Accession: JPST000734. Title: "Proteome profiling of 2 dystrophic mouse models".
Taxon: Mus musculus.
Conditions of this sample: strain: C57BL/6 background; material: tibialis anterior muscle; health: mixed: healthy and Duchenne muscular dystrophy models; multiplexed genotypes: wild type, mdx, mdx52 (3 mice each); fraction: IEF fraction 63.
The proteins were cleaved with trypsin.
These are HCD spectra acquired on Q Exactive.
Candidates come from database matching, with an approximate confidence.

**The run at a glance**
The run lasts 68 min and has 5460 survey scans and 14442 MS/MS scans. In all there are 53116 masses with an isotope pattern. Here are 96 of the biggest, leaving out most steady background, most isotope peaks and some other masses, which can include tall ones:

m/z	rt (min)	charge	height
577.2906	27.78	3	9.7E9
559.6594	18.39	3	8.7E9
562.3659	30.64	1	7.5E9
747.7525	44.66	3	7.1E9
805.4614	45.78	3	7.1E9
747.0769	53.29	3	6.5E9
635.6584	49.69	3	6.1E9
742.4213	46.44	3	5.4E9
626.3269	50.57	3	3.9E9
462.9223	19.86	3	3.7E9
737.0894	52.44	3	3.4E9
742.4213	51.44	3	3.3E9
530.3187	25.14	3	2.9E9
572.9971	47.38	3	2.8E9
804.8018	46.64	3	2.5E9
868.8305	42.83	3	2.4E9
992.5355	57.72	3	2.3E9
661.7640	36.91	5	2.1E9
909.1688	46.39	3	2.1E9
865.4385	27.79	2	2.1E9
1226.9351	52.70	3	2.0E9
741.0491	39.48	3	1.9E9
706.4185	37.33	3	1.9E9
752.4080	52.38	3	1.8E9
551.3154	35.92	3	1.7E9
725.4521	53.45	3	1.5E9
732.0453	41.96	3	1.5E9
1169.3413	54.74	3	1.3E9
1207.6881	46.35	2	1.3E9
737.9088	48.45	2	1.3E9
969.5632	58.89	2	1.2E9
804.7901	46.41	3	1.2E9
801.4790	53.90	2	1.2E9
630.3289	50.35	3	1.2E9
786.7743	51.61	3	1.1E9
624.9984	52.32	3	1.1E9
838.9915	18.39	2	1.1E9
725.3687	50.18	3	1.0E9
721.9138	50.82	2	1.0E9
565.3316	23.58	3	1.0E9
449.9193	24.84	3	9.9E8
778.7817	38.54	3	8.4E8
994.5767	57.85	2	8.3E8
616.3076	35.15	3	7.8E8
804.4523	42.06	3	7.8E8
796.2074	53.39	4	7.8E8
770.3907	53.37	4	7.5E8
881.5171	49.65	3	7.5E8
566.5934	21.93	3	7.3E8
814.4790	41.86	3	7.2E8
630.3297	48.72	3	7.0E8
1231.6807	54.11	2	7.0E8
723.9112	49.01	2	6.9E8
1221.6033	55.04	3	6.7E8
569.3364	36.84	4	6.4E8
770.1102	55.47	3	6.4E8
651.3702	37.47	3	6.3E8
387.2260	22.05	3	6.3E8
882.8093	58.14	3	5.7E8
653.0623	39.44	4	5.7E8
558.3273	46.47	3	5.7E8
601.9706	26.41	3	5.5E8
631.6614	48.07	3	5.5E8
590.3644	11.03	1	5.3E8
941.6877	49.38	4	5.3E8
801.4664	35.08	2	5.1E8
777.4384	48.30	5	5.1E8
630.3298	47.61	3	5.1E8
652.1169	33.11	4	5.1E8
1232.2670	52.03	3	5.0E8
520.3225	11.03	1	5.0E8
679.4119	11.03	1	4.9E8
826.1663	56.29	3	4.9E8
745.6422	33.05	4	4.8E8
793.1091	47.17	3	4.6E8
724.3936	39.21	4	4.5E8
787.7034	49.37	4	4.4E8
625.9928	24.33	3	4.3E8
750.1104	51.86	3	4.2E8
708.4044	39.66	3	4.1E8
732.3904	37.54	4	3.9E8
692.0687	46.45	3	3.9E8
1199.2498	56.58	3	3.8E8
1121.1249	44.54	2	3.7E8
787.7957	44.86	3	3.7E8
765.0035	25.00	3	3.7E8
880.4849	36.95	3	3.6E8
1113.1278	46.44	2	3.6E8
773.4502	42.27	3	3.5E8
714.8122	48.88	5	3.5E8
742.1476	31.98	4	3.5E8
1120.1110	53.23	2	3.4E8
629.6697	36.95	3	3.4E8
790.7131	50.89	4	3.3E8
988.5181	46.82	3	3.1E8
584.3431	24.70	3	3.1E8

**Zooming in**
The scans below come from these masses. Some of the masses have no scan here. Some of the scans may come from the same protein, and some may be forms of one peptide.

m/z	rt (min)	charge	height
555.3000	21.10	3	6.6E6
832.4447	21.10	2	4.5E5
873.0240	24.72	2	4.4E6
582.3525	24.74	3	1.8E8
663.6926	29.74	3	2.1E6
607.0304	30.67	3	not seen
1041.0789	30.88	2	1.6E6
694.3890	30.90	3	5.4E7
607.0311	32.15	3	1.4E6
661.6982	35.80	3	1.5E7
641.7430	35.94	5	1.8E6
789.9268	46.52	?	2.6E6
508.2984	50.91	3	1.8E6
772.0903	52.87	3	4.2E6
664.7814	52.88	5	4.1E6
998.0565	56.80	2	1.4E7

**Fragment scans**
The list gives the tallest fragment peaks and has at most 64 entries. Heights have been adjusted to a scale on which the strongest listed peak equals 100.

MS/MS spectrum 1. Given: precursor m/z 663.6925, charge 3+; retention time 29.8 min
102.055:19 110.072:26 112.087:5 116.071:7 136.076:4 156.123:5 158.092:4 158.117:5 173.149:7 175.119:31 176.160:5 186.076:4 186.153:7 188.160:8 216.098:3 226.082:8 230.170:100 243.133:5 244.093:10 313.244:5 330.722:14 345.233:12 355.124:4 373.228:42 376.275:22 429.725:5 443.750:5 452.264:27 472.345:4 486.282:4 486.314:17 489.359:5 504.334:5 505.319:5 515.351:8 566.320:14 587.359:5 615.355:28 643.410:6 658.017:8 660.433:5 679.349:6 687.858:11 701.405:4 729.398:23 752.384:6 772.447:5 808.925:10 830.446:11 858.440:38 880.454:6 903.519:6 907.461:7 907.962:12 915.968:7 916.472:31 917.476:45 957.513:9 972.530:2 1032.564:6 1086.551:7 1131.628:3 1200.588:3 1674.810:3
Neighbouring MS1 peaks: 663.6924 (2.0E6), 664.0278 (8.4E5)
Peptide call: [TMT6plex]-E[Methyl]LENEVENEQK[TMT6plex]R, 0.90
Identified fragments: y1 (175.119) | y3 (660.433) | y3 2+ (330.722) | y5 (903.519) | y5 2+ (452.264) | y6 (1032.564) | y7 (1131.628) | y7 2+ (566.320) | y9 2+ (687.858) | y10 2+ (752.384) | y11 2+ (808.925) | b1 (373.228) | b2 (486.314) | b3 (615.355) | b4 (729.398) | b5 (858.440) | b6 (957.513) | b7 (1086.551) | b8 (1200.588) | y1-NH3 (158.092) | y2-NH3 (515.351) | y3-NH3 (643.410) | y4-NH3 (772.447) | y5-NH3 2+ (443.750) | y9-NH3 2+ (679.349) | a1 (345.233) | a3 (587.359) | a4 (701.405) | a5 (830.446) | precursor-NH3 3+ (658.017) | internal EN-CO (216.098) | internal EN-H2O (226.082) | internal LE (243.133) | internal EN (244.093) | immonium E (102.055) | immonium R-NH3 (112.087) | whole tag (230.170)

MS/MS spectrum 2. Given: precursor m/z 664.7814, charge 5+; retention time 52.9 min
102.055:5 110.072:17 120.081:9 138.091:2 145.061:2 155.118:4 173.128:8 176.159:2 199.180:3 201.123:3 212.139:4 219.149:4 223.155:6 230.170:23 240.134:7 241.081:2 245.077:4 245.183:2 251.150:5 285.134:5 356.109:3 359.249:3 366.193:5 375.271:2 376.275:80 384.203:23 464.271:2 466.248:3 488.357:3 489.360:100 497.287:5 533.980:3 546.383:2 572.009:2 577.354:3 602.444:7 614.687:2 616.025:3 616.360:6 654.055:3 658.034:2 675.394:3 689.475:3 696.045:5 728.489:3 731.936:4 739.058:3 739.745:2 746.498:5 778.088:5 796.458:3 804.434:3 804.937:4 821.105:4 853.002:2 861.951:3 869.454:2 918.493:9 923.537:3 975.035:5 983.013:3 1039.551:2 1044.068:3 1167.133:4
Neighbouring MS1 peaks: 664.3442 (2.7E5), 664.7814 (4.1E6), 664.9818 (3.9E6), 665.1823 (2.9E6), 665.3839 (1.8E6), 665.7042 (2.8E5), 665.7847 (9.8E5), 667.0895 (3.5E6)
Peptide call: VFHILDK[TMT6plex]DK[TMT6plex]SGFIEEDELGSILK[TMT6plex], 0.99
Identified fragments: y1 (376.275) | y2 (489.360) | y2 2+ (245.183) | y3 (602.444) | y4 (689.475) | y5 (746.498) | b3 (384.203) | b4 (497.287) | b12 2+ (923.537) | b12 3+ (616.025) | b15 3+ (739.745) | b16 3+ (778.088) | b17 3+ (821.105) | y1-NH3 (359.249) | y5-H2O (728.489) | b3-H2O (366.193) | a2 (219.149) | internal SG (145.061) | internal SI-CO (173.128) | internal SI (201.123) | internal HI-CO (223.155) | internal ED (245.077) | internal HI (251.150) | internal FH (285.134) | immonium E (102.055) | immonium H (110.072) | immonium F (120.081) | whole tag (230.170) | b12 3+ iso1 (616.360)

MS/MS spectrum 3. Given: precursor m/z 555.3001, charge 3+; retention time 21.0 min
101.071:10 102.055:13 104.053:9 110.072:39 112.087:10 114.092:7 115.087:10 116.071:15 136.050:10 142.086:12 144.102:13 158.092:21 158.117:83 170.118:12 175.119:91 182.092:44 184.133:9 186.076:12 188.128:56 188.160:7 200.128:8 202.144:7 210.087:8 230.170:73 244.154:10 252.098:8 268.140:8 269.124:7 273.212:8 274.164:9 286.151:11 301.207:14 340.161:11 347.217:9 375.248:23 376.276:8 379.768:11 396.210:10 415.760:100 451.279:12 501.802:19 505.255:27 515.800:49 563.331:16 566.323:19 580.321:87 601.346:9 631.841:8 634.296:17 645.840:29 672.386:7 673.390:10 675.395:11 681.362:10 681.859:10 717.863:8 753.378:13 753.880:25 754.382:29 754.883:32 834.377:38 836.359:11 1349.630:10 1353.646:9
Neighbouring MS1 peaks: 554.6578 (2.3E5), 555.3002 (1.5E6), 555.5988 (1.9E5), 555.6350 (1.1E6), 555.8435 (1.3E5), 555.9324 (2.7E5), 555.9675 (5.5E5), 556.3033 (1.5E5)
Peptide call: [TMT6plex]-AK[TMT6plex]GDAEEMAQR, 0.99
Identified fragments: y1 (175.119) | y4 (505.255) | y5 (634.296) | y7 (834.377) | b1 (301.207) | b4 2+ (415.760) | b5 2+ (451.279) | b6 2+ (515.800) | b7 2+ (580.321) | b8 2+ (645.840) | b9 2+ (681.362) | y1-NH3 (158.092) | y2-NH3 (286.151) | a1 (273.212) | internal K[TMT6plex]GDA (601.346) | immonium Q (101.071) | immonium E (102.055) | immonium M (104.053) | immonium R-NH3 (112.087) | whole tag (230.170) | b9 2+ iso1 (681.859)

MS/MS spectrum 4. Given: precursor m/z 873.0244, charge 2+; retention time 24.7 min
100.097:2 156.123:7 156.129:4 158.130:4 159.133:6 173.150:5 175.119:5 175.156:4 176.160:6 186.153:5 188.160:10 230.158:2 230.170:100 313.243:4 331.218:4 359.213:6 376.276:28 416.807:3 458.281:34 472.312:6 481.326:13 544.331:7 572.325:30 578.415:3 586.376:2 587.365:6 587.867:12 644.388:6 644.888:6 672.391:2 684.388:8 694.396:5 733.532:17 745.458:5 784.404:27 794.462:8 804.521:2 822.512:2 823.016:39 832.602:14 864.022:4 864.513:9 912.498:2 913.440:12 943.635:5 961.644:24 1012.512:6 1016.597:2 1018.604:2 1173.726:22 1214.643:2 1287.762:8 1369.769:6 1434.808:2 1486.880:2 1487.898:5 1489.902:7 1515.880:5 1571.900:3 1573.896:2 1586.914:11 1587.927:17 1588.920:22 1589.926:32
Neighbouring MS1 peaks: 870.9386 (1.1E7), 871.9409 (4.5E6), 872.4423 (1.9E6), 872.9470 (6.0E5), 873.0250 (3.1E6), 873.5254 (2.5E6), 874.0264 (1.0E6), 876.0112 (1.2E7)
Peptide call: [TMT6plex]-K[Succinyl]NPDEVK[TMT6plex]K[TMT6plex], 0.90
Identified fragments: y1 (376.276) | y2 (733.532) | y3 (832.602) | y4 (961.644) | y4 2+ (481.326) | y6 (1173.726) | y6 2+ (587.365) | y7 (1287.762) | y7 2+ (644.388) | b1 (458.281) | b2 (572.325) | b4 (784.404) | b5 (913.440) | b6 (1012.512) | b7 (1369.769) | y4-H2O (943.635) | a2 (544.331) | precursor-H2O 2+ (864.022) | precursor-NH3 2+ (864.513) | internal EVK[TMT6plex] (586.376) | whole tag (230.170) | y7 2+ iso1 (644.888)

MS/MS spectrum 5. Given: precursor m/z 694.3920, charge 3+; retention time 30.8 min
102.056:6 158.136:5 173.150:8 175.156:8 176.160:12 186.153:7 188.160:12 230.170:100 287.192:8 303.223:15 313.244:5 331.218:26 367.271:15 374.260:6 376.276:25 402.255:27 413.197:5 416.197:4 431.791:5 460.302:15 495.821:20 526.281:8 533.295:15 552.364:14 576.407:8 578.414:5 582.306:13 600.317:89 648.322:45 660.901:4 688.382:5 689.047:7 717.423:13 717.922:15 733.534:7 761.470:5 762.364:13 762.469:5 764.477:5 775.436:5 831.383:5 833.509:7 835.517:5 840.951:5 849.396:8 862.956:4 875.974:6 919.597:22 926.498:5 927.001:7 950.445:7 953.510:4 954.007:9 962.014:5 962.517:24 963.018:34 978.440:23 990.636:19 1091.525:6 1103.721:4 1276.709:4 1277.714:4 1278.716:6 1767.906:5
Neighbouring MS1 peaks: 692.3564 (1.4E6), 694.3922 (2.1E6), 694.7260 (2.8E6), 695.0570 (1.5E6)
Peptide call: [TMT6plex]-TAMDNSEIAGEK[TMT6plex]K[TMT6plex], 0.99
Identified fragments: y1 (376.276) | y2 (733.534) | y2 2+ (367.271) | y3 2+ (431.791) | y4 (919.597) | y4 2+ (460.302) | y5 (990.636) | y5 2+ (495.821) | y6 (1103.721) | y6 2+ (552.364) | y9 2+ (717.423) | y12 2+ (875.974) | b1 (331.218) | b2 (402.255) | b3 (533.295) | b4 (648.322) | b5 (762.364) | b6 (849.396) | b7 (978.440) | b8 (1091.525) | b6-H2O (831.383) | a1 (303.223) | a2 (374.260) | a7 (950.445) | precursor-H2O 3+ (688.382) | immonium E (102.056) | whole tag (230.170) | y9 2+ iso1 (717.922)

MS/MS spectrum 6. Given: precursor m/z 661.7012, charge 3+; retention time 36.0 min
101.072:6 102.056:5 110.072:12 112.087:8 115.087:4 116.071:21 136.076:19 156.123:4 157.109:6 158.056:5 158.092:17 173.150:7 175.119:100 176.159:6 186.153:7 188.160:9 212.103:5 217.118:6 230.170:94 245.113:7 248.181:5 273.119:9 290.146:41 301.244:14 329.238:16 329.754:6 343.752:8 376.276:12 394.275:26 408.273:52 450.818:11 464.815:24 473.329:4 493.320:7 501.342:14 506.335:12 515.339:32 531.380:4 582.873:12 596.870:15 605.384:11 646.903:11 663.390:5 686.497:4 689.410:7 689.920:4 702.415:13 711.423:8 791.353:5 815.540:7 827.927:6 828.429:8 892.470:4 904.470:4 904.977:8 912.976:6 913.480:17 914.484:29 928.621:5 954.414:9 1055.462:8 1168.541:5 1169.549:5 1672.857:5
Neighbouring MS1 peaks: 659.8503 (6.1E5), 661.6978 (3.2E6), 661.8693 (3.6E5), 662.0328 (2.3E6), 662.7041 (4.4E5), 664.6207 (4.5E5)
Peptide call: [TMT6plex]-VK[TMT6plex]ELTYQTE[Methyl]EDR, 0.45; [TMT6plex]-VK[TMT6plex]ELTYQTEE[Methyl]DR, 0.45
Identified fragments (best match): y1 (175.119) | y2 (290.146) | y6 (791.353) | y7 (954.414) | y8 (1055.462) | y9 (1168.541) | y11 2+ (827.927) | b1 (329.238) | b2 (686.497) | b2 2+ (343.752) | b3 (815.540) | b3 2+ (408.273) | b4 (928.621) | b4 2+ (464.815) | b5 2+ (515.339) | b6 2+ (596.870) | b8 2+ (711.423) | y1-H2O (157.109) | y1-NH3 (158.092) | y2-NH3 (273.119) | b5-H2O 2+ (506.335) | b8-H2O 2+ (702.415) | a1 (301.244) | internal TE[Methyl]-CO (217.118) | internal TE[Methyl] (245.113) | immonium Q (101.072) | immonium E (102.056) | immonium R-NH3 (112.087) | immonium Y (136.076) | whole tag (230.170) | y11 2+ iso1 (828.429) | y9 iso1 (1169.549)

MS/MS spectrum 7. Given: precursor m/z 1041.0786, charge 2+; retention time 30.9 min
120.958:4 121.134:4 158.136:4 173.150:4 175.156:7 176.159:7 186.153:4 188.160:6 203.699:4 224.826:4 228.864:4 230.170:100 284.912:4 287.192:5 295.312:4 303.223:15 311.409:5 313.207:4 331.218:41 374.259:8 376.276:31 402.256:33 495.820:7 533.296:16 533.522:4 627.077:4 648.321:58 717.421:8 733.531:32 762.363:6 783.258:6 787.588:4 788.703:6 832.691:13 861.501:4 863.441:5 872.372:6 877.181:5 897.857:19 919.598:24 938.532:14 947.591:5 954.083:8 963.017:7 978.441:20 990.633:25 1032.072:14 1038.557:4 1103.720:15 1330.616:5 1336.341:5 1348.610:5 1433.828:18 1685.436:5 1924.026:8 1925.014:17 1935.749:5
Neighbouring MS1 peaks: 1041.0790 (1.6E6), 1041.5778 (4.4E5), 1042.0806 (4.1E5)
The same neutral mass as scan 5, in a different charge state and at about the same time. Recurring here: that scan's b5, b7, y1, y2, y4, y5, y6 and y9 2+.
Peptide call: [TMT6plex]-TAMDNSEIAGEK[TMT6plex]K[TMT6plex], 0.99
Identified fragments: y1 (376.276) | y2 (733.531) | y4 (919.598) | y5 (990.633) | y6 (1103.720) | y9 (1433.828) | y9 2+ (717.421) | b1 (331.218) | b2 (402.256) | b3 (533.296) | b4 (648.321) | b5 (762.363) | b7 (978.441) | b11 (1348.610) | b11-H2O (1330.616) | a1 (303.223) | a2 (374.259) | precursor-H2O 2+ (1032.072) | whole tag (230.170)

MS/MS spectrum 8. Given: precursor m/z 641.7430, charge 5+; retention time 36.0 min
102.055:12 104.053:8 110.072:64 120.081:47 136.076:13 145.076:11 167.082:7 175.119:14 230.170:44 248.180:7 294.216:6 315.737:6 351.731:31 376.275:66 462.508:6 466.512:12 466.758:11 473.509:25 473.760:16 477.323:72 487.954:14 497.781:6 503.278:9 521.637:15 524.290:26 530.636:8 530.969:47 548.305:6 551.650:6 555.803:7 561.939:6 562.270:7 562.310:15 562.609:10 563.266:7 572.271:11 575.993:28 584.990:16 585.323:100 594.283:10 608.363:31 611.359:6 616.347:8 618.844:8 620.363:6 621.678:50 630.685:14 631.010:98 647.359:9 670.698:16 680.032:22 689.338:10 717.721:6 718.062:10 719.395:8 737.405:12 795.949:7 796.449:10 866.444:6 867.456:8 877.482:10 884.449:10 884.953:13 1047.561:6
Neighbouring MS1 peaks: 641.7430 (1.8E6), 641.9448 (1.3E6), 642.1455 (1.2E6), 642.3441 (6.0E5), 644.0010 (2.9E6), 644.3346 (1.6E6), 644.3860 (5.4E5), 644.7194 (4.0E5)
Peptide call: [TMT6plex]-K[TMT6plex]SEEDGK[TMT6plex]EYHFISTEEMTK[TMT6plex], 0.99
Identified fragments: y1 (376.275) | y2 (477.323) | y3 (608.363) | y4 (737.405) | y5 (866.444) | b1 2+ (294.216) | b5 2+ (524.290) | b7 3+ (487.954) | b8 2+ (795.949) | b8 3+ (530.969) | b9 2+ (877.482) | b9 3+ (585.323) | b10 3+ (631.010) | b11 3+ (680.032) | b12 3+ (717.721) | y4-H2O (719.395) | immonium E (102.055) | immonium M (104.053) | immonium H (110.072) | immonium F (120.081) | immonium Y (136.076) | whole tag (230.170) | b12 3+ iso1 (718.062) | b8 2+ iso1 (796.449)

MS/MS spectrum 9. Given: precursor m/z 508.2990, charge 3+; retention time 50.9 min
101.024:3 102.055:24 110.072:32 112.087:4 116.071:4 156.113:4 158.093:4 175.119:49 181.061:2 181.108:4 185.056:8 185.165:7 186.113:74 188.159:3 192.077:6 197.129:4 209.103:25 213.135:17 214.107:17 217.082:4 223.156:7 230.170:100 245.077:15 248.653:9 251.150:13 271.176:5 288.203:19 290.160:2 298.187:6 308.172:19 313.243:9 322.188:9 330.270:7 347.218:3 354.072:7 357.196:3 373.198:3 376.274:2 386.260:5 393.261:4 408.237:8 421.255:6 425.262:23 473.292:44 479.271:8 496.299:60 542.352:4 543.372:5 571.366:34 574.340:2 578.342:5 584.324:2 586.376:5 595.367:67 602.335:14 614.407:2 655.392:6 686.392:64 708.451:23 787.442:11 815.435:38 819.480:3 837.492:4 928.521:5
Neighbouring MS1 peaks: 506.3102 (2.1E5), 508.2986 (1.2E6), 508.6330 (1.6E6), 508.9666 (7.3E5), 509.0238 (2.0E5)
Peptide call: [TMT6plex]-LK[Succinyl]DEIVAHLR, 0.90
Identified fragments: y1 (175.119) | y2 (288.203) | y3 (425.262) | y3 2+ (213.135) | y4 (496.299) | y4 2+ (248.653) | y5 (595.367) | y5 2+ (298.187) | y6 (708.451) | y7 (837.492) | b2 (571.366) | b3 (686.392) | b4 (815.435) | b5 (928.521) | y1-NH3 (158.093) | y2-NH3 (271.176) | y3-NH3 (408.237) | y4-NH3 (479.271) | y5-NH3 (578.342) | y7-H2O (819.480) | a2 (543.372) | a4 (787.442) | internal AH-CO (181.108) | internal AH (209.103) | internal DE-CO (217.082) | internal HL-CO (223.156) | internal DE (245.077) | internal HL (251.150) | internal VAH (308.172) | internal AHL (322.188) | internal IVAH (421.255) | immonium E (102.055) | immonium H (110.072) | immonium R-NH3 (112.087) | whole tag (230.170)

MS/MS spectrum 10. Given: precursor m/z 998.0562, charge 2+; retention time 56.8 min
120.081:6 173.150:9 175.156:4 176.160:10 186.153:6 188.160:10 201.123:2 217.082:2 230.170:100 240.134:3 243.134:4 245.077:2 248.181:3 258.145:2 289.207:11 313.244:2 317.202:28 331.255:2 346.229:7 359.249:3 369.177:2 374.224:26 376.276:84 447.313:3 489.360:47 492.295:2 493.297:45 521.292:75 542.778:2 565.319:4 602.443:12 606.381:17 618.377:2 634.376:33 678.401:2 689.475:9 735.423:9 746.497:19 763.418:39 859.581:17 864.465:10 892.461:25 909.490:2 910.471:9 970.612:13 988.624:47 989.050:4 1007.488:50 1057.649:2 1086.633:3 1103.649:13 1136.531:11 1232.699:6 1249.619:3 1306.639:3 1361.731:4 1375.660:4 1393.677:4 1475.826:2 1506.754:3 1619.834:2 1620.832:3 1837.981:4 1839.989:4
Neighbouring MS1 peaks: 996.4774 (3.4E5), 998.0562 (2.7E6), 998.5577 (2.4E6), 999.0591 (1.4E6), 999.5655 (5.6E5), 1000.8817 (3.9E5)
Relative to scan 2, this peptide measures about 1324.77 Da lighter. Shared peaks include scan 2's y1, y2, y3, y4 and y5.
Peptide call: [TMT6plex]-SGFIEEDELGSILK[TMT6plex], 0.99
Identified fragments: y1 (376.276) | y2 (489.360) | y3 (602.443) | y4 (689.475) | y5 (746.497) | y6 (859.581) | y7 (988.624) | y8 (1103.649) | y9 (1232.699) | y10 (1361.731) | b1 (317.202) | b2 (374.224) | b3 (521.292) | b4 (634.376) | b5 (763.418) | b6 (892.461) | b7 (1007.488) | b8 (1136.531) | b9 (1249.619) | b10 (1306.639) | b11 (1393.677) | b12 (1506.754) | b13 (1619.834) | y1-NH3 (359.249) | y7-H2O (970.612) | y8-NH3 (1086.633) | b11-H2O (1375.660) | a1 (289.207) | a2 (346.229) | a3 (493.297) | a4 (606.381) | a5 (735.423) | a6 (864.465) | precursor-H2O 2+ (989.050) | internal SI (201.123) | internal ED-CO (217.082) | internal LGS-H2O (240.134) | internal IE (243.134) | internal ED (245.077) | internal LGS (258.145) | immonium F (120.081) | whole tag (230.170) | b13 iso1 (1620.832)

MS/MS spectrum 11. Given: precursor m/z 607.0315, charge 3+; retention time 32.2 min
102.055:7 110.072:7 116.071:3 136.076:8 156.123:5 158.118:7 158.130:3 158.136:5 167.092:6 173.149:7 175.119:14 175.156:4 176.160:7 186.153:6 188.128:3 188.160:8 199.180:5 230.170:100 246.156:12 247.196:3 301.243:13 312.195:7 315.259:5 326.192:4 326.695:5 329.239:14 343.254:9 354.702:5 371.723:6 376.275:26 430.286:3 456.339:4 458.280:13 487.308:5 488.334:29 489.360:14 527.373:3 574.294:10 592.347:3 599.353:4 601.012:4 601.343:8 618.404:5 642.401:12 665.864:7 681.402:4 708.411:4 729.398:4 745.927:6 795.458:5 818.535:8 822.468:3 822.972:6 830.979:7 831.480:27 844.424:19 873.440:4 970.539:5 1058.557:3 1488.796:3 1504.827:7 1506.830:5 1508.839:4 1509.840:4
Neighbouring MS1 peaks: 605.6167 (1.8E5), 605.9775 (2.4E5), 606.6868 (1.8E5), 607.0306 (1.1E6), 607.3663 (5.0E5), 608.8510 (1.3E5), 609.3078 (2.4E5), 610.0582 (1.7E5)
Peptide call: [TMT6plex]-VEE[Methyl]QDK[TMT6plex]EIK[TMT6plex], 0.90
Identified fragments: y1 (376.275) | y2 (489.360) | y3 (618.404) | y4 2+ (488.334) | y7 2+ (681.402) | y8 2+ (745.927) | b1 (329.239) | b2 (458.280) | b3 (601.343) | b4 (729.398) | b5 (844.424) | b7 2+ (665.864) | a1 (301.243) | a2 (430.286) | immonium E (102.055) | whole tag (230.170)

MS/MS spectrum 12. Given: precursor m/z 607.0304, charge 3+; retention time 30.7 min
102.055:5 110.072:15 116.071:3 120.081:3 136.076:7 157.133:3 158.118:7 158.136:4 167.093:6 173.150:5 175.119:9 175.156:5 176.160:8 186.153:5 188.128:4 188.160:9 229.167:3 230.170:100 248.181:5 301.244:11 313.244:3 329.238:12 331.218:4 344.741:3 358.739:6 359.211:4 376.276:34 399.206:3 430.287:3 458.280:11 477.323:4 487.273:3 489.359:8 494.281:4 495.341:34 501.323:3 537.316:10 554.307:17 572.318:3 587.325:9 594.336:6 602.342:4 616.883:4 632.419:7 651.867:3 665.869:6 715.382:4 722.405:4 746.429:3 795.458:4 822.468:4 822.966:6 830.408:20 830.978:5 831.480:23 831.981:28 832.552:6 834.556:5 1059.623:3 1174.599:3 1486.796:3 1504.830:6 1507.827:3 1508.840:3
Same precursor as scan 11. A modification may sit on another residue here, which would move the fragments between the two sites. Shared peaks include that scan's b1, b2, b7 2+, y1 and y2.
Peptide call: [TMT6plex]-VEEQDK[TMT6plex]E[Methyl]IK[TMT6plex], 0.90
Identified fragments: y1 (376.276) | y2 (489.359) | y3 (632.419) | y4 2+ (495.341) | y6 2+ (616.883) | b1 (329.238) | b2 (458.280) | b3 (587.325) | b4 (715.382) | b5 (830.408) | b6 2+ (594.336) | b7 2+ (665.869) | b8 2+ (722.405) | a1 (301.244) | a2 (430.287) | immonium E (102.055) | whole tag (230.170)

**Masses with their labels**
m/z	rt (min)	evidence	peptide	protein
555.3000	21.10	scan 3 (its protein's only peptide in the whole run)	[TMT6plex]-AK[TMT6plex]GDAEEMAQR	Epb41l2 (rests on one peptide)
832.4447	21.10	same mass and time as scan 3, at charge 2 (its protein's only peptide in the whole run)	[TMT6plex]-AK[TMT6plex]GDAEEMAQR	Epb41l2 (rests on one peptide)
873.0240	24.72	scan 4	[TMT6plex]-K[Succinyl]NPDEVK[TMT6plex]K[TMT6plex]	Pvalb
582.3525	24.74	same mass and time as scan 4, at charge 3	[TMT6plex]-K[Succinyl]NPDEVK[TMT6plex]K[TMT6plex]	Pvalb
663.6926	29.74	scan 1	[TMT6plex]-E[Methyl]LENEVENEQK[TMT6plex]R	Myh4
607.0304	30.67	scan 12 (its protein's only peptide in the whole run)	[TMT6plex]-VEEQDK[TMT6plex]E[Methyl]IK[TMT6plex]	Col14a1 (rests on one peptide)
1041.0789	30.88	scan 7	[TMT6plex]-TAMDNSEIAGEK[TMT6plex]K[TMT6plex]	Immt
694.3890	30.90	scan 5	[TMT6plex]-TAMDNSEIAGEK[TMT6plex]K[TMT6plex]	Immt
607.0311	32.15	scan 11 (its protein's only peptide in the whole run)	[TMT6plex]-VEE[Methyl]QDK[TMT6plex]EIK[TMT6plex]	Col14a1 (rests on one peptide)
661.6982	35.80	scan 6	[TMT6plex]-VK[TMT6plex]ELTYQTE[Methyl]EDR (site uncertain)	Myh4 (or a close relative)
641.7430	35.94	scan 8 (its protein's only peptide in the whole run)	[TMT6plex]-K[TMT6plex]SEEDGK[TMT6plex]EYHFISTEEMTK[TMT6plex]	Mpp1 (rests on one peptide)
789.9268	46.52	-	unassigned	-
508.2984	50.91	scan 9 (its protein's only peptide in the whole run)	[TMT6plex]-LK[Succinyl]DEIVAHLR	Ndufaf1 (rests on one peptide)
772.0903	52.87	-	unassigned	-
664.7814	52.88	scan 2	VFHILDK[TMT6plex]DK[TMT6plex]SGFIEEDELGSILK[TMT6plex]	Pvalb
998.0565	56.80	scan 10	[TMT6plex]-SGFIEEDELGSILK[TMT6plex]	Pvalb

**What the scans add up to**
- Scans 1 and 6: 2 peptides of Myosin-4 (Myh4, Q5SX39). These scans cover residues 1825-1836 and 1851-1862 of its 1939 residues. 1 of the peptides could also come from a close relative.
- Scans 2, 4 and 10: 3 peptides of Parvalbumin alpha (Pvalb, P32848). These scans cover residues 39-69 of its 110 residues.